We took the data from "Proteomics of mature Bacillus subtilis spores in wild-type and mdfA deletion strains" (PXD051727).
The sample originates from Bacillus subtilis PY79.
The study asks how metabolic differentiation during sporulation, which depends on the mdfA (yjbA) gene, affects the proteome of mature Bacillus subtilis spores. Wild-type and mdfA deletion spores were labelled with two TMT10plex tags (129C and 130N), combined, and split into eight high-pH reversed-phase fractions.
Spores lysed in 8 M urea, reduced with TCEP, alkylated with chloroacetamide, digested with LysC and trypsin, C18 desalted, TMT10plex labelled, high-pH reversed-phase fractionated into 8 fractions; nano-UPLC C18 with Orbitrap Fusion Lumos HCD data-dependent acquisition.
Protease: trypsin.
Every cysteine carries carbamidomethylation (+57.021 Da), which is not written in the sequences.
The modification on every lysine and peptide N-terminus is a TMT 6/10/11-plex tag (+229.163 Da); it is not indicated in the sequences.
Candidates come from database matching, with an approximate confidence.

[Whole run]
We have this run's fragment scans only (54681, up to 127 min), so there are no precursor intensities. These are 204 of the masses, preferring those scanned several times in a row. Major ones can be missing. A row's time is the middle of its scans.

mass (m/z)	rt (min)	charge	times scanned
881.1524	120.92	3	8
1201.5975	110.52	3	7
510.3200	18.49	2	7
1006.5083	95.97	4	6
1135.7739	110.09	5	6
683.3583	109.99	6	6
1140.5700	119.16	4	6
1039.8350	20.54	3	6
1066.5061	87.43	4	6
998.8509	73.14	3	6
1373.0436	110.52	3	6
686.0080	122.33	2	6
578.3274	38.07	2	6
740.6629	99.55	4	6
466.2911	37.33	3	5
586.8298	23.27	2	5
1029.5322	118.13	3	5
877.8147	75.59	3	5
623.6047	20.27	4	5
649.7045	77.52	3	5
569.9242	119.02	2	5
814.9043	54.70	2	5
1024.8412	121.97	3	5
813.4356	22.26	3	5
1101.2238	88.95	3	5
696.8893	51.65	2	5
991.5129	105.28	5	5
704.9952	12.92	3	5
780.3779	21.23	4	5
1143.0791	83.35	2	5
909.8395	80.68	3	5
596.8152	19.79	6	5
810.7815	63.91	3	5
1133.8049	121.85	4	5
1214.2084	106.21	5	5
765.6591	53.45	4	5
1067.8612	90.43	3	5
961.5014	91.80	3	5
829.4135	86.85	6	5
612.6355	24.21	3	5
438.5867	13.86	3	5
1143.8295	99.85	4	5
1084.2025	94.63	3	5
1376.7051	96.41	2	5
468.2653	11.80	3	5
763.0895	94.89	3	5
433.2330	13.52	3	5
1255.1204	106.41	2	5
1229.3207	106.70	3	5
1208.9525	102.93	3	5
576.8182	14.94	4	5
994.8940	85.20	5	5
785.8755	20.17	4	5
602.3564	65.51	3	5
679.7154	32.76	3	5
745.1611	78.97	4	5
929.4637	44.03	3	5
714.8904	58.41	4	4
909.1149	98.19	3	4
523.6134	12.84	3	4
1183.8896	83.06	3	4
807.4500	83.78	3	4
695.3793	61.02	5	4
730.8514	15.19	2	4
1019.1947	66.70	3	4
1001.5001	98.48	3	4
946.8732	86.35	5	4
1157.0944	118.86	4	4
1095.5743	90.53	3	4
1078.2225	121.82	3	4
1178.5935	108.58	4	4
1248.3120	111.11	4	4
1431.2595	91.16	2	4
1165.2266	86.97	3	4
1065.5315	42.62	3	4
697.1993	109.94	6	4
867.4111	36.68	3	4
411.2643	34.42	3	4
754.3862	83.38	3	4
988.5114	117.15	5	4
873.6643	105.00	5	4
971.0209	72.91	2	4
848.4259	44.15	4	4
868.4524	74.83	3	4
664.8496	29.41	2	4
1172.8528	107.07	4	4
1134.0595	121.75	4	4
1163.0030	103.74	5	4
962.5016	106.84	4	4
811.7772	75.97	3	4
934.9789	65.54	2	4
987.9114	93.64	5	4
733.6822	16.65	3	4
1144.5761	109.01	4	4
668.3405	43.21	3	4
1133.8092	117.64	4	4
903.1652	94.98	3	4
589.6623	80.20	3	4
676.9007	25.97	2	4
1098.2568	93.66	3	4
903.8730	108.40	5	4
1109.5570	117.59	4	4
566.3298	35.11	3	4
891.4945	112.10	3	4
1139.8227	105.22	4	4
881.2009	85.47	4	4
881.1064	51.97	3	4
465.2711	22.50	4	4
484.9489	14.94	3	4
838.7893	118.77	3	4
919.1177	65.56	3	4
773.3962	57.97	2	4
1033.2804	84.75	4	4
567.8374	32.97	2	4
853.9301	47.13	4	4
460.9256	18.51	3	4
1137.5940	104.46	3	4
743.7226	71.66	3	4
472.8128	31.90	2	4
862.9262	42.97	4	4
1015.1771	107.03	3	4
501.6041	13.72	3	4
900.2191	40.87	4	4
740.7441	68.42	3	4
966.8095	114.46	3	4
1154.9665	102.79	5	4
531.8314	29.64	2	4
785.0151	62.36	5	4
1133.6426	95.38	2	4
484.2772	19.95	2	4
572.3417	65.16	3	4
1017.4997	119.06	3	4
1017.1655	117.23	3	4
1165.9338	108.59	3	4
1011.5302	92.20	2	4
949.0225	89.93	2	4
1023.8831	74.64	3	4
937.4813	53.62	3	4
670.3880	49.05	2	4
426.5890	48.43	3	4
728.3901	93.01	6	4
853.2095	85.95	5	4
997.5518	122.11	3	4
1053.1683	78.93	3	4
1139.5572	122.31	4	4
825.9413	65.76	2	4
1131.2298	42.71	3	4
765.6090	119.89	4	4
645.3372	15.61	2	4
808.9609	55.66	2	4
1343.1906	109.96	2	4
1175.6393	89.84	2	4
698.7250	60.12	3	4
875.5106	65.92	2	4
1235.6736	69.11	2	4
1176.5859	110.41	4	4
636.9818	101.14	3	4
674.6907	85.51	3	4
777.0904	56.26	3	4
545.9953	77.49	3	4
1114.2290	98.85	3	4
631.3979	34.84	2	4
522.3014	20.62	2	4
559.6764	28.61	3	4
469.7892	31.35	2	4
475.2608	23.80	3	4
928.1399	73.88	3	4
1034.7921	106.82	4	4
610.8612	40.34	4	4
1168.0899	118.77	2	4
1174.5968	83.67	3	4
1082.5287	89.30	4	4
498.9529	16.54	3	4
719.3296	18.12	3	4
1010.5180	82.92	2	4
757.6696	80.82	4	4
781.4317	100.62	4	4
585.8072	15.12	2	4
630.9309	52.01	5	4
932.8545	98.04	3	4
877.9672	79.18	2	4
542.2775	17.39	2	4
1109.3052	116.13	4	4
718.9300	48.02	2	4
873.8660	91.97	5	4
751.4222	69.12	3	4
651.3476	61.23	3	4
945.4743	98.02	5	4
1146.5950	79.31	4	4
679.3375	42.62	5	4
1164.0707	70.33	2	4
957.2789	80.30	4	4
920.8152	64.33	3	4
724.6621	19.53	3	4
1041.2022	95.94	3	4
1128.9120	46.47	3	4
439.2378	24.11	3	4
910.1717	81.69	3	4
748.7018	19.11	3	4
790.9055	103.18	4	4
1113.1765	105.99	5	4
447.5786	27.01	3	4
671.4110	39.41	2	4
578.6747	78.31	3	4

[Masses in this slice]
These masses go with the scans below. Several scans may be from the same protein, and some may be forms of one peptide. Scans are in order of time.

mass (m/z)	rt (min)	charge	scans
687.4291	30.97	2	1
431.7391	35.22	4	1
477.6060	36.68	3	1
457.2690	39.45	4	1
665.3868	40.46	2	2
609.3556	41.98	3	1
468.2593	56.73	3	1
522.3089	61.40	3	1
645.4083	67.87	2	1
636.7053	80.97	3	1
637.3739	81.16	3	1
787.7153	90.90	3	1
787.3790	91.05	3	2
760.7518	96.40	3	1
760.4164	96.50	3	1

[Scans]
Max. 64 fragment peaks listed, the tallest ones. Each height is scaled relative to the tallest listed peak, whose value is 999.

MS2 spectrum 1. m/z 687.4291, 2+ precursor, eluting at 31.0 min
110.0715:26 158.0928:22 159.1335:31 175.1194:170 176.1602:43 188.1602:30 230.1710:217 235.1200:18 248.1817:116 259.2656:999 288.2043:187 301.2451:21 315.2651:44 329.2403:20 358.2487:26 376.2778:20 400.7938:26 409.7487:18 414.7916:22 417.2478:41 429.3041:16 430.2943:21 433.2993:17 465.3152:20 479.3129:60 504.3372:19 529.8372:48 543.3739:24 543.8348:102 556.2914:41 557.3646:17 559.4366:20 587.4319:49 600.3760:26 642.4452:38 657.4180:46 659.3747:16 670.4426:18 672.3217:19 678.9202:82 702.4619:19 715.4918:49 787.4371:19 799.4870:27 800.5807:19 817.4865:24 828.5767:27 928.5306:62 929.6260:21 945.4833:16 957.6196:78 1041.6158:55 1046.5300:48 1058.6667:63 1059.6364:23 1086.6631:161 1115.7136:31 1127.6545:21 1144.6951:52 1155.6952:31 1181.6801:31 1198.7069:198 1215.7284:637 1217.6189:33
Ranking:
1) KQIEEIR (99%)
Source protein: Uncharacterized protein YhjR (yhjR, O07572)
Fragment assignments: y1-NH3 at 158.0928, y1 at 175.1194, whole tag at 230.1710, y2 at 288.2043, y3 at 417.2478, b4++ at 479.3129, b5++ at 543.8348, a1 at 559.4366, b1 at 587.4319, b6++ at 600.3760, y5 at 659.3747, parent-NH3++ at 678.9202, b2 at 715.4918, y6 at 787.4371, a3 at 800.5807, b3 at 828.5767, a4 at 929.6260, b4 at 957.6196, a5 at 1058.6667, b5 at 1086.6631

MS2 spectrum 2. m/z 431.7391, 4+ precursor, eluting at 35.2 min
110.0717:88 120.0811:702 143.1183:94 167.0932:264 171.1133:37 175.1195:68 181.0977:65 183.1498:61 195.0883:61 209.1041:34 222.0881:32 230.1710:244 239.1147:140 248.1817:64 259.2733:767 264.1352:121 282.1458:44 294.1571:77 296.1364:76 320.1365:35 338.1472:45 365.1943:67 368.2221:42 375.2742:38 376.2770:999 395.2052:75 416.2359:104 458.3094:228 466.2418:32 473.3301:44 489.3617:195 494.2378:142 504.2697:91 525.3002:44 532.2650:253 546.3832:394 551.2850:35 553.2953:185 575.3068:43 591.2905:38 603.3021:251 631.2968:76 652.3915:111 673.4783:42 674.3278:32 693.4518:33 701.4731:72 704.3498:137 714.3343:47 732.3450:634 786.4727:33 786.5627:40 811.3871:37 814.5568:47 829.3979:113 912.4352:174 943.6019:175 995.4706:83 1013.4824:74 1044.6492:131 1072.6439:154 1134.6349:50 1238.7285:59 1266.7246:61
Ranking: unidentified

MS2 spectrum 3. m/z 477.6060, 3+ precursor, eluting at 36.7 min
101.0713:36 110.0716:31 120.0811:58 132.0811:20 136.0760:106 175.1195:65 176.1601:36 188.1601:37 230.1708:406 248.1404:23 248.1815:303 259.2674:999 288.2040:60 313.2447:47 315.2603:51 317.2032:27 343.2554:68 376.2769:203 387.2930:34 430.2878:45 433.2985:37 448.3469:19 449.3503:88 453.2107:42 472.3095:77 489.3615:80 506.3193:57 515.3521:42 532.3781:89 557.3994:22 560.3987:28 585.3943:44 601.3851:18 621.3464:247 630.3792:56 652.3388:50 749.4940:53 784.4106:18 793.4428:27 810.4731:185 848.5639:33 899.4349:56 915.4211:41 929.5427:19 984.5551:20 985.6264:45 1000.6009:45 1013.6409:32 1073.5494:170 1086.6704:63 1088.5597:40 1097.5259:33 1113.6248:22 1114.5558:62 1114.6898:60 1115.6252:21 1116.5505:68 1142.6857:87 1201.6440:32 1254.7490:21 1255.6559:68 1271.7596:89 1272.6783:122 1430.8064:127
Ranking:
1) LYDYDRK (99%)
Source protein: Mannose-6-phosphate isomerase ManA (manA, O31646)
Fragment assignments: Y immonium at 136.0760, whole tag at 230.1708, a1 at 315.2603, b1 at 343.2554, y1 at 376.2769, b2 at 506.3193, y2-NH3 at 515.3521, y2 at 532.3781, b3 at 621.3464, y3-NH3 at 630.3792, b4 at 784.4106, y4-NH3 at 793.4428, y4 at 810.4731, b5 at 899.4349, y6 at 1088.5597, parent at 1430.8064

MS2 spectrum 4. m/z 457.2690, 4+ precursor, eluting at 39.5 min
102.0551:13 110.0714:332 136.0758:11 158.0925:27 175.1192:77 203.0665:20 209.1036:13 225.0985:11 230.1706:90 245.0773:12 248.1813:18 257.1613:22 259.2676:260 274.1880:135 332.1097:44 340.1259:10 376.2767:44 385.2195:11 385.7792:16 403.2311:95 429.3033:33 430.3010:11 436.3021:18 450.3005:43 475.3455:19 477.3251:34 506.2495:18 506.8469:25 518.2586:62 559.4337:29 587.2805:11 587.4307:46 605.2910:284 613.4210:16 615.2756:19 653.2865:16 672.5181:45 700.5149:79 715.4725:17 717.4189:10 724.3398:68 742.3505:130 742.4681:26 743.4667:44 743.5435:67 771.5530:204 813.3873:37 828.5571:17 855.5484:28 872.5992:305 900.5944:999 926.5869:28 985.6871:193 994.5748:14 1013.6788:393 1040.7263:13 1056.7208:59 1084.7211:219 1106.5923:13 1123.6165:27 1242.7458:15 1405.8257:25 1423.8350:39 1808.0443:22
Ranking:
1) KLAELAHSDEVR (99%)
Source protein: Uncharacterized protein YhjR (yhjR, O07572)
Fragment assignments: E immonium at 102.0551, H immonium at 110.0714, y1-NH3 at 158.0925, y1 at 175.1192, internal-SD at 203.0665, internal-AH at 209.1036, internal-HS at 225.0985, whole tag at 230.1706, internal-DE at 245.0773, y2-NH3 at 257.1613, y2 at 274.1880, internal-SDE at 332.1097, internal-HSD at 340.1259, y3-H2O at 385.2195, y3 at 403.2311, y4 at 518.2586, a1 at 559.4337, y5-H2O at 587.2805, b1 at 587.4307, y5 at 605.2910, a2 at 672.5181, b2 at 700.5149, y6-H2O at 724.3398, y6 at 742.3505, b3 at 771.5530, y7 at 813.3873, a4 at 872.5992, b4 at 900.5944, a5 at 985.6871, b5 at 1013.6788, a6 at 1056.7208, b6 at 1084.7211, b9-H2O at 1405.8257, b9 at 1423.8350

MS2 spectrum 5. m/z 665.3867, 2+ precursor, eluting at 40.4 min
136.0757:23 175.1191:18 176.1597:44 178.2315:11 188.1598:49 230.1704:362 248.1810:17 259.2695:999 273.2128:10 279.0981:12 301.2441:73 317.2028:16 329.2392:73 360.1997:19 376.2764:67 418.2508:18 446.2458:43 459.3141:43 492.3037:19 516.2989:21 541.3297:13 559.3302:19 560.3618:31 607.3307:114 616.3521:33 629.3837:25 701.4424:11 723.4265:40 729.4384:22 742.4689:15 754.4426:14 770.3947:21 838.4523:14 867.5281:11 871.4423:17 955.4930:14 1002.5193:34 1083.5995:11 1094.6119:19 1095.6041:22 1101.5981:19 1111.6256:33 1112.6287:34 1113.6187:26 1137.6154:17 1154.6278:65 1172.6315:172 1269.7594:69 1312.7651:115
Ranking:
1) ATNILVEGQR (90%)
Source protein: Uncharacterized metallophosphoesterase-like protein YydB (yydB, Q45600)
Fragment assignments: y1 at 175.1191, whole tag at 230.1704, a1 at 273.2128, y3 at 360.1997, b3 at 516.2989, b4 at 629.3837, b5 at 742.4689

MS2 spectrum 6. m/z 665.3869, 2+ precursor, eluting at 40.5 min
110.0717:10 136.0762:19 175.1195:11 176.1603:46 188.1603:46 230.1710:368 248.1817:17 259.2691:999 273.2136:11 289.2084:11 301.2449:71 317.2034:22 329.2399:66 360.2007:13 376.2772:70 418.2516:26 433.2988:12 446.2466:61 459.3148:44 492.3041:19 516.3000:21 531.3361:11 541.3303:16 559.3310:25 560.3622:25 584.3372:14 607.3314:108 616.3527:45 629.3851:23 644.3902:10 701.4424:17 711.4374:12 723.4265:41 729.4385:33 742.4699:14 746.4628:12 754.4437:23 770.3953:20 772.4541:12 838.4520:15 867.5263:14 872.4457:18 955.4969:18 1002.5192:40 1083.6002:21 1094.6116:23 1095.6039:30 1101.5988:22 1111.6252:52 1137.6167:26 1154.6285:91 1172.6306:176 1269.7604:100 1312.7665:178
Same precursor as scan 5 and at about the same time. Recurring here: scan 5's b3, b4, b5, y1 and y3.
Ranking:
1) ATNILVEGQR (90%)
Source protein: Uncharacterized metallophosphoesterase-like protein YydB (yydB, Q45600)
Fragment assignments: y1 at 175.1195, whole tag at 230.1710, a1 at 273.2136, y3 at 360.2007, b3 at 516.3000, b4 at 629.3851, b5 at 742.4699

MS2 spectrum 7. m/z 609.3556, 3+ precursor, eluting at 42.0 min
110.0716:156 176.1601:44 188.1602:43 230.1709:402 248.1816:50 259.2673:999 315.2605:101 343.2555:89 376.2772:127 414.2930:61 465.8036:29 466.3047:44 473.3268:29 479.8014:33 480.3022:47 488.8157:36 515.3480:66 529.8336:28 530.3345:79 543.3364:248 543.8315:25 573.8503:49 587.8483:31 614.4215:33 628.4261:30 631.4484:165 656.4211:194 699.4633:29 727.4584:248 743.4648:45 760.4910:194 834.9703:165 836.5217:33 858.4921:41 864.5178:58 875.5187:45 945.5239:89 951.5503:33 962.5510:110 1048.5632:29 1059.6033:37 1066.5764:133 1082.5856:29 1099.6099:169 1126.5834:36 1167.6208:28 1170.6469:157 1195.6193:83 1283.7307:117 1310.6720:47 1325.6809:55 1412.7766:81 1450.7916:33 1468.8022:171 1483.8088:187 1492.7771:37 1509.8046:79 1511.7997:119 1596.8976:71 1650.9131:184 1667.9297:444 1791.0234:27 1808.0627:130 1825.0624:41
Ranking:
1) LAELAHSDEVRK (99%)
Source protein: Uncharacterized protein YhjR (yhjR, O07572)
Fragment assignments: H immonium at 110.0716, whole tag at 230.1709, a1 at 315.2605, b1 at 343.2555, y1 at 376.2772, b2 at 414.2930, b3 at 543.3364, y3-NH3 at 614.4215, a4 at 628.4261, y3 at 631.4484, b4 at 656.4211, a5 at 699.4633, b5 at 727.4584, y4-NH3 at 743.4648, y4 at 760.4910, a6 at 836.5217, y5-NH3 at 858.4921, b6 at 864.5178, y5 at 875.5187, y6-NH3 at 945.5239, b7 at 951.5503, y6 at 962.5510, b8-H2O at 1048.5632, b8 at 1066.5764, y7-NH3 at 1082.5856, y7 at 1099.6099, a9 at 1167.6208, y8 at 1170.6469, b9 at 1195.6193, y9 at 1283.7307, y10 at 1412.7766, b11 at 1450.7916, y11 at 1483.8088

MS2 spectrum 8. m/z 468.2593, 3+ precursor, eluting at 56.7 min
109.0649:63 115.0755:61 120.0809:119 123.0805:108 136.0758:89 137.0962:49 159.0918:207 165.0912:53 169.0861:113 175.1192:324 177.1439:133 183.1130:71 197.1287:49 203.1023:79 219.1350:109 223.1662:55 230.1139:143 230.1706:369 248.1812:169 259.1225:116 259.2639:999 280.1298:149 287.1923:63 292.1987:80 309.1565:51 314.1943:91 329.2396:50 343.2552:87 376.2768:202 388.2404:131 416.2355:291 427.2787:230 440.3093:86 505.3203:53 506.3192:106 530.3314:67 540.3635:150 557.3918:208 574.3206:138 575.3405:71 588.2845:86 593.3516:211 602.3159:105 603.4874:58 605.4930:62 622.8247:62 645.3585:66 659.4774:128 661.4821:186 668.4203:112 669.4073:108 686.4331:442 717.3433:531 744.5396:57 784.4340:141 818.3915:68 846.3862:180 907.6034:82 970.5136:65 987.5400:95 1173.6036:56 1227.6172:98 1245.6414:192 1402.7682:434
Ranking:
1) GEWDELLRR (99%)
Source protein: Mannose-6-phosphate isomerase ManA (manA, O31646)
Fragment assignments: W immonium at 159.0918, y1 at 175.1192, whole tag at 230.1706, b1 at 287.1923, y2-NH3 at 314.1943, a2 at 388.2404, b2 at 416.2355, y3-NH3 at 427.2787, y4-NH3 at 540.3635, y4 at 557.3918, a3 at 574.3206, b3 at 602.3159, y5-H2O at 668.4203, y5-NH3 at 669.4073, y5 at 686.4331, b4 at 717.3433, y6-NH3 at 784.4340, a5 at 818.3915, b5 at 846.3862, y7-NH3 at 970.5136, y7 at 987.5400, parent at 1402.7682

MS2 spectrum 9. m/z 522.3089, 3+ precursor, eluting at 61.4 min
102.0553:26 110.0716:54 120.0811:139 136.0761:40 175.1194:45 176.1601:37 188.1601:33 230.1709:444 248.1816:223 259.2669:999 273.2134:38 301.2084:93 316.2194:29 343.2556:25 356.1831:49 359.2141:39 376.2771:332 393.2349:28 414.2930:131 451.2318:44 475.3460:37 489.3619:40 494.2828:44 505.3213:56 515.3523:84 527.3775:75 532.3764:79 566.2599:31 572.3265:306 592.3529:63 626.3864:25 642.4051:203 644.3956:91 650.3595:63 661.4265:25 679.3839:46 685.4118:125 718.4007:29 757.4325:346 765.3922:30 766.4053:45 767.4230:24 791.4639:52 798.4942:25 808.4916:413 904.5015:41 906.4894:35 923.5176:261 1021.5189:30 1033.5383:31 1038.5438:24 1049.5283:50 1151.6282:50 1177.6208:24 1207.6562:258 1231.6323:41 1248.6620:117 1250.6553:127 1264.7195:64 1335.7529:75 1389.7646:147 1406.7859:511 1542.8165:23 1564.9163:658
Ranking:
1) ALLDDFERK (99%)
Source protein: Probable tRNA-dihydrouridine synthase 2 (dus2, O31546)
Fragment assignments: E immonium at 102.0553, F immonium at 120.0811, whole tag at 230.1709, a1 at 273.2134, b1 at 301.2084, y1 at 376.2771, b2 at 414.2930, y2-NH3 at 515.3523, b3 at 527.3775, y2 at 532.3764, b4 at 642.4051, y3-NH3 at 644.3956, y3 at 661.4265, b5 at 757.4325, y4-NH3 at 791.4639, y4 at 808.4916, b6 at 904.5015, y5-NH3 at 906.4894, y5 at 923.5176, y6-NH3 at 1021.5189, b7 at 1033.5383, y6 at 1038.5438, y7 at 1151.6282, y8 at 1264.7195, parent at 1564.9163
Probable second peptide in the scan: INDLLSSSEK (3+, m/z 521.97): y2 at 505.3213, b3 at 572.3265, y3 at 592.3529, y4 at 679.3839, b4 at 685.4118, b5 at 798.4942

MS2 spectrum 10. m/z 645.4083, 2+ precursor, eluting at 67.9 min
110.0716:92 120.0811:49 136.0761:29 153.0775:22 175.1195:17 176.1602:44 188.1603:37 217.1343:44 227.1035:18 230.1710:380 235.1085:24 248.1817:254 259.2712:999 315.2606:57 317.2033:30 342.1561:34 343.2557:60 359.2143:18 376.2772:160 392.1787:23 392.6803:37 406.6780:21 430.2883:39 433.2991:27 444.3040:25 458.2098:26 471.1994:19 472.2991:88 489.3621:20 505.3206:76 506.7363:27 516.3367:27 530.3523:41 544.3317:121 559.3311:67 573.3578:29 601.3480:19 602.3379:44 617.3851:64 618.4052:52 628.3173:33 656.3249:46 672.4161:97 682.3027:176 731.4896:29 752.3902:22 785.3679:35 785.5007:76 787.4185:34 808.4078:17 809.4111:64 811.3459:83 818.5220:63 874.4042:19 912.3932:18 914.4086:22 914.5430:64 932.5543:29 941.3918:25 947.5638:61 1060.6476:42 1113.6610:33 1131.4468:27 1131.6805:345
Ranking:
1) LESLIEK (90%)
2) LESIIEK (5%)
I/L variants: identical fragment masses.
Source protein: Uncharacterized metallophosphoesterase-like protein YydB (yydB, Q45600)
Fragment assignments for the leading candidate: whole tag at 230.1710, a1 at 315.2606, b1 at 343.2557, y1 at 376.2772, a2 at 444.3040, b2 at 472.2991, y2 at 505.3206, b3 at 559.3311, y3 at 618.4052, b4 at 672.4161, y4 at 731.4896, b5 at 785.5007, y5 at 818.5220, b6 at 914.5430, y6 at 947.5638

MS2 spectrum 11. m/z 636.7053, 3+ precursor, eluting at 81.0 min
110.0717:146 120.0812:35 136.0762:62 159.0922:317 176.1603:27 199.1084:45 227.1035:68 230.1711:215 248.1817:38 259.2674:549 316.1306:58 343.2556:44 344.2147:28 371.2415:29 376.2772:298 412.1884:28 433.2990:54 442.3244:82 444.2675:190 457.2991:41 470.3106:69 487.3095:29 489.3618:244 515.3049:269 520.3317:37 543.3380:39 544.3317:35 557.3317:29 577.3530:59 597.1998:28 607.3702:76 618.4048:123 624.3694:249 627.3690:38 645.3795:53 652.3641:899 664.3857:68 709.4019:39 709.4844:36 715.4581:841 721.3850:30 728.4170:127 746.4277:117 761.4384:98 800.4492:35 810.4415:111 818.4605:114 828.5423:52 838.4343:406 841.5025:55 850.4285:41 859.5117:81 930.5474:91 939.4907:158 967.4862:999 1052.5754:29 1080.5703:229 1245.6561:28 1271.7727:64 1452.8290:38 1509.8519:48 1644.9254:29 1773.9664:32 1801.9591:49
Ranking:
1) VDAHWELIPEIK (99%)
Source protein: Probable tRNA-dihydrouridine synthase 2 (dus2, O31546)
Fragment assignments: H immonium at 110.0717, W immonium at 159.0922, internal-PE-CO at 199.1084, internal-PE at 227.1035, whole tag at 230.1711, internal-WE at 316.1306, y1 at 376.2772, b2 at 444.2675, a3 at 487.3095, y2 at 489.3618, b3 at 515.3049, y3 at 618.4048, a4 at 624.3694, b4 at 652.3641, y4 at 715.4581, y5 at 828.5423, a6 at 939.4907, b6 at 967.4862, a7 at 1052.5754, b7 at 1080.5703
Probable second peptide in the scan: NISTTIAEGEVVAVIGPSGSGK (4+, m/z 636.86): y2 at 433.2990, b2 at 457.2991, y3 at 520.3317, b3 at 544.3317, y4 at 577.3530, b4 at 645.3795, y5 at 664.3857, b5 at 746.4277, y6 at 761.4384, y7 at 818.4605, b6 at 859.5117, b7 at 930.5474, b10 at 1245.6561

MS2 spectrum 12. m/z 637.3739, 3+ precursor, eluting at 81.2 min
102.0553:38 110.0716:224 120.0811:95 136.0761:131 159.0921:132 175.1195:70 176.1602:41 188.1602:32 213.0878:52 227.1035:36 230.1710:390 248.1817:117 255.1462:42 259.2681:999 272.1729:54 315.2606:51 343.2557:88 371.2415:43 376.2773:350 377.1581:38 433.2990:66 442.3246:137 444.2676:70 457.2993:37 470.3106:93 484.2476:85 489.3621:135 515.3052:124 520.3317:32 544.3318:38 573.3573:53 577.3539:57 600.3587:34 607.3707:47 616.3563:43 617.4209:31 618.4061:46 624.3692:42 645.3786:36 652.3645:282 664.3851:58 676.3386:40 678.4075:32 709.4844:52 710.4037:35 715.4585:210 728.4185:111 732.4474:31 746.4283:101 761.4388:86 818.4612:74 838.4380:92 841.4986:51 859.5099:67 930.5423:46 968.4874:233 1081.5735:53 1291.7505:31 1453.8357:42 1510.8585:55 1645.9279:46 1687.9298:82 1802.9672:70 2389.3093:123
Ranking:
1) VDAHWELIPEIK with an M+2 precursor (99%)
Source protein: Probable tRNA-dihydrouridine synthase 2 (dus2, O31546)
Fragment assignments: E immonium at 102.0553, H immonium at 110.0716, W immonium at 159.0921, whole tag at 230.1710, y1 at 376.2773, b2 at 444.2676, b6++ at 484.2476, y2 at 489.3621, b3 at 515.3052, y3 at 618.4061, a4 at 624.3692, b4 at 652.3645, y4 at 715.4585, b5 at 838.4380

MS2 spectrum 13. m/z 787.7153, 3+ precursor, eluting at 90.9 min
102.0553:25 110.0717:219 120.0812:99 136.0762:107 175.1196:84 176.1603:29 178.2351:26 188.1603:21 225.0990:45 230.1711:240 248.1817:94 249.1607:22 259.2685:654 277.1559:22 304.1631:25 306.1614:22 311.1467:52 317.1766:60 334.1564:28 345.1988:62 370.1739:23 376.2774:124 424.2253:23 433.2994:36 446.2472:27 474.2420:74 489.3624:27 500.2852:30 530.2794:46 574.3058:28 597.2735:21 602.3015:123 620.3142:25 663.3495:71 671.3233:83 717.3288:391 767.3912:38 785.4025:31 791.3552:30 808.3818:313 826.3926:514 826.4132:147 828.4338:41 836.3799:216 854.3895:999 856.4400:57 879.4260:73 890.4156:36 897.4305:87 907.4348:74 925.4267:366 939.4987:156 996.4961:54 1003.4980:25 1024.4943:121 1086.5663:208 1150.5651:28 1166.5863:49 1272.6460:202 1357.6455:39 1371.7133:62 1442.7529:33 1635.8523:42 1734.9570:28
Ranking:
1) DEQN(+0.98)HAVWFLYYLM(+15.99)ER with an M+1 precursor (65%)
Source protein: Uncharacterized protein YhjR (yhjR, O07572), if the peptide is right
Fragment assignments: E immonium at 102.0553, H immonium at 110.0717, F immonium at 120.0812, Y immonium at 136.0762, y1 at 175.1196, whole tag at 230.1711, internal-LY-CO at 249.1607, internal-LY at 277.1559, y2 at 304.1631, internal-WF-CO at 306.1614, internal-WF at 334.1564, b1 at 345.1988, internal-FLY at 424.2253, a2 at 446.2472, b2 at 474.2420, y4-CH4SO at 500.2852, a3 at 574.3058, b8-NH3++ at 597.2735, b3 at 602.3015, y5-CH4SO at 663.3495, b4 at 717.3288, a5 at 826.3926, y6-CH4SO at 826.4132, b5-H2O at 836.3799, b5 at 854.3895, y6 at 890.4156, a6 at 897.4305, b6 at 925.4267, y7-CH4SO at 939.4987, a7 at 996.4961, y7 at 1003.4980, b7 at 1024.4943, y8-CH4SO at 1086.5663, y8 at 1150.5651, y9-CH4SO at 1272.6460, b9 at 1357.6455, y10-CH4SO at 1371.7133, y11-CH4SO at 1442.7529

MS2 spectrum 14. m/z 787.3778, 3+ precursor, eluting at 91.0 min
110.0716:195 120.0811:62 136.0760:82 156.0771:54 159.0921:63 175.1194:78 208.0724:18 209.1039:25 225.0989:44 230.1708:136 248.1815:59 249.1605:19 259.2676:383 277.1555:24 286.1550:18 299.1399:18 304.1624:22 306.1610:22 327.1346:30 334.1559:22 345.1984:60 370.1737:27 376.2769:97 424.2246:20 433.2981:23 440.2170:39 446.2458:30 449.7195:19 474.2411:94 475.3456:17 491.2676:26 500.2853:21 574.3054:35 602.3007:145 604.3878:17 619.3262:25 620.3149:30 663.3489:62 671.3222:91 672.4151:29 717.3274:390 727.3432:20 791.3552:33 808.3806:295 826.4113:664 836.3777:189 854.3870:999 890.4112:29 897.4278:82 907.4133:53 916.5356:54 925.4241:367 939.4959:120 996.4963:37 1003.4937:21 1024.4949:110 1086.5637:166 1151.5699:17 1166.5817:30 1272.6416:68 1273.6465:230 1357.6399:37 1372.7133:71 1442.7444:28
Ranking:
1) DEQN(+0.98)HAVWFLYYLM(+15.99)ER (99%)
Source protein: Uncharacterized protein YhjR (yhjR, O07572)
Fragment assignments: H immonium at 110.0716, F immonium at 120.0811, Y immonium at 136.0760, W immonium at 159.0921, y1 at 175.1194, internal-HA at 209.1039, whole tag at 230.1708, internal-LY-CO at 249.1605, internal-LY at 277.1555, y2-H2O at 286.1550, internal-YY-CO at 299.1399, y2 at 304.1624, internal-WF-CO at 306.1610, internal-YY at 327.1346, internal-WF at 334.1559, b1 at 345.1984, internal-FLY at 424.2246, internal-LYY at 440.2170, a2 at 446.2458, b2 at 474.2411, y4-CH4SO at 500.2853, a3 at 574.3054, b3 at 602.3007, y5-CH4SO at 663.3489, b4 at 717.3274, y5 at 727.3432, y6-CH4SO at 826.4113, b5-H2O at 836.3777, b5 at 854.3870, y6 at 890.4112, a6 at 897.4278, b6-H2O at 907.4133, b6 at 925.4241, y7-CH4SO at 939.4959, a7 at 996.4963, y7 at 1003.4937, b7 at 1024.4949, y8-CH4SO at 1086.5637, y9-CH4SO at 1272.6416, b9 at 1357.6399, y11-CH4SO at 1442.7444

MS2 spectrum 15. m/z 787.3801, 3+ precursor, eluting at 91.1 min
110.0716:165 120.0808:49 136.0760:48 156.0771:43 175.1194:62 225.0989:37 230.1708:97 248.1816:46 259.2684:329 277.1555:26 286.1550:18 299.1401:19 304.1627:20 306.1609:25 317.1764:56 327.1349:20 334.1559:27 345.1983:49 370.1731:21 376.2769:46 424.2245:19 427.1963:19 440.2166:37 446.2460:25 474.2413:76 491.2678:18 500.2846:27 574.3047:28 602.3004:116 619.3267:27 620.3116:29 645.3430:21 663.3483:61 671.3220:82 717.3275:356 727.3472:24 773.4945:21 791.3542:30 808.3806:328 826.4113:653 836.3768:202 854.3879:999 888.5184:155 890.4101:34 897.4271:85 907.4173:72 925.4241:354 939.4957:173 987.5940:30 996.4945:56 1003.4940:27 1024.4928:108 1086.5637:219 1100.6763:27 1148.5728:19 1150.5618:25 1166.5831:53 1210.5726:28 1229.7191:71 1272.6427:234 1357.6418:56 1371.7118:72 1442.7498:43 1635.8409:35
The same precursor as scan 14 and at about the same time. Shared peaks include that scan's b6, b7, b9, y1, y2, y5, y6 and y7.
Ranking:
1) DEQN(+0.98)HAVWFLYYLM(+15.99)ER (99%)
Source protein: Uncharacterized protein YhjR (yhjR, O07572)
Fragment assignments: H immonium at 110.0716, F immonium at 120.0808, Y immonium at 136.0760, y1 at 175.1194, whole tag at 230.1708, internal-LY at 277.1555, y2-H2O at 286.1550, internal-YY-CO at 299.1401, y2 at 304.1627, internal-WF-CO at 306.1609, internal-YY at 327.1349, internal-WF at 334.1559, b1 at 345.1983, internal-FLY at 424.2245, internal-LYY at 440.2166, a2 at 446.2460, b2 at 474.2413, y4-CH4SO at 500.2846, a3 at 574.3047, b3 at 602.3004, y5-CH4SO at 663.3483, b4 at 717.3275, y5 at 727.3472, y6-CH4SO at 826.4113, b5-H2O at 836.3768, b5 at 854.3879, y6 at 890.4101, a6 at 897.4271, b6-H2O at 907.4173, b6 at 925.4241, y7-CH4SO at 939.4957, a7 at 996.4945, y7 at 1003.4940, b7 at 1024.4928, y8-CH4SO at 1086.5637, y8 at 1150.5618, b8 at 1210.5726, y9-CH4SO at 1272.6427, b9 at 1357.6418, y10-CH4SO at 1371.7118, y11-CH4SO at 1442.7498

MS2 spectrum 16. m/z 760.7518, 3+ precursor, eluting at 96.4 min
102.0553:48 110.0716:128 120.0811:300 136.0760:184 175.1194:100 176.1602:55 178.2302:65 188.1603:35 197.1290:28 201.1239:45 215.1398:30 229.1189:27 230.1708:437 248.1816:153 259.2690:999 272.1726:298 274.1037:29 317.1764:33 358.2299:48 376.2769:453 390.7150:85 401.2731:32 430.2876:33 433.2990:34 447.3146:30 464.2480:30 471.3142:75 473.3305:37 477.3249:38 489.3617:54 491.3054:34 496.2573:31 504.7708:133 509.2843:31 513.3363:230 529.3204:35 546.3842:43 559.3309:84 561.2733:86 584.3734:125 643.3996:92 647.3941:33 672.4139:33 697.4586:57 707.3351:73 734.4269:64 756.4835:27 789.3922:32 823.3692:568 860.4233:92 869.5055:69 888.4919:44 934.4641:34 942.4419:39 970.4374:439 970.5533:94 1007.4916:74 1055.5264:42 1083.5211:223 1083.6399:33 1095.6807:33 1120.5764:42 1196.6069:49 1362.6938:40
Ranking:
1) ESDFDFLLLTGDIAHK with an M+1 precursor (99%)
Source protein: Uncharacterized metallophosphoesterase-like protein YydB (yydB, Q45600)
Fragment assignments: E immonium at 102.0553, H immonium at 110.0716, F immonium at 120.0811, internal-LT-H2O at 197.1290, internal-DI-CO at 201.1239, internal-LT at 215.1398, internal-DI at 229.1189, whole tag at 230.1708, internal-TGD at 274.1037, y1 at 376.2769, y2 at 513.3363, b3 at 561.2733, y3 at 584.3734, y4 at 697.4586, b5 at 823.3692, y6 at 869.5055, a6 at 942.4419, b6 at 970.4374, y7 at 970.5533, a7 at 1055.5264, b7 at 1083.5211, y8 at 1083.6399, b8 at 1196.6069

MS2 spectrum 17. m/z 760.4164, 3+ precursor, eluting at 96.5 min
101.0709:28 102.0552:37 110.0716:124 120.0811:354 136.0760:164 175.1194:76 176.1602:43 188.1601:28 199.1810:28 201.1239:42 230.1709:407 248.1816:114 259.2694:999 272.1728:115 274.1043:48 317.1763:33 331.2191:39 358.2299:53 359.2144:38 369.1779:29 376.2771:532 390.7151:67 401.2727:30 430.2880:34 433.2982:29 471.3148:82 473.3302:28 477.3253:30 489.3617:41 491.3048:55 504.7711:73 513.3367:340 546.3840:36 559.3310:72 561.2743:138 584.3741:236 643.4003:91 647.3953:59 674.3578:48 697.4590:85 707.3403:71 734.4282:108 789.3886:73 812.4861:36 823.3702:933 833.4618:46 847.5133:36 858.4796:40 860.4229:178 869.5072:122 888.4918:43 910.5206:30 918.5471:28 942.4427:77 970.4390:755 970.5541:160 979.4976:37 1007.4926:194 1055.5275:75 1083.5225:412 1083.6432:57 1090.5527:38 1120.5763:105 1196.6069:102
Ranking:
1) ESDFDFLLLTGDIAHK (99%)
Source protein: Uncharacterized metallophosphoesterase-like protein YydB (yydB, Q45600)
Fragment assignments: E immonium at 102.0552, H immonium at 110.0716, F immonium at 120.0811, whole tag at 230.1709, internal-TGD at 274.1043, a1 at 331.2191, b1 at 359.2144, y1 at 376.2771, y2 at 513.3367, b3 at 561.2743, y3 at 584.3741, y4 at 697.4590, y5 at 812.4861, b5 at 823.3702, y6 at 869.5072, a6 at 942.4427, b6 at 970.4390, y7 at 970.5541, a7 at 1055.5275, b7 at 1083.5225, y8 at 1083.6432, b8 at 1196.6069

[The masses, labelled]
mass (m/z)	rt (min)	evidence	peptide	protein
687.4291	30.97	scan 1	KQIEEIR	yhjR
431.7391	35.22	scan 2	not assigned	-
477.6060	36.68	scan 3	LYDYDRK	manA
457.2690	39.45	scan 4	KLAELAHSDEVR	yhjR
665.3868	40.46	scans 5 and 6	ATNILVEGQR	yydB
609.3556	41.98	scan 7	LAELAHSDEVRK	yhjR
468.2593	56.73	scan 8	GEWDELLRR	manA
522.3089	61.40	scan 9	ALLDDFERK	dus2
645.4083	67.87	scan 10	LESLIEK	yydB
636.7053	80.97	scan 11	VDAHWELIPEIK	dus2
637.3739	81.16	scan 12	VDAHWELIPEIK with an M+2 precursor	dus2
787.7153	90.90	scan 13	DEQN(+0.98)HAVWFLYYLM(+15.99)ER with an M+1 precursor (uncertain)	yhjR, if the peptide is right
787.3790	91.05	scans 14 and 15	DEQN(+0.98)HAVWFLYYLM(+15.99)ER	yhjR
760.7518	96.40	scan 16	ESDFDFLLLTGDIAHK with an M+1 precursor	yydB
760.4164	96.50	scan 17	ESDFDFLLLTGDIAHK	yydB

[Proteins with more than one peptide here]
- Scans 1, 4, 7, 14 and 15: 4 peptides of Uncharacterized protein YhjR (yhjR, O07572). These scans cover residues 38-56 and 130-145 of its 145 residues. Scan 13 may belong here too.
- Scans 3 and 8: 2 peptides of Mannose-6-phosphate isomerase ManA (manA, O31646). These scans cover residues 147-155 and 193-199 of its 315 residues.
- Scans 5, 6, 10, 16 and 17: 3 peptides of Uncharacterized metallophosphoesterase-like protein YydB (yydB, Q45600). These scans cover residues 37-52, 117-126 and 317-323 of its 481 residues.
- Scans 9, 11 and 12: 2 peptides of Probable tRNA-dihydrouridine synthase 2 (dus2, O31546). These scans cover residues 182-193 and 311-319 of its 325 residues.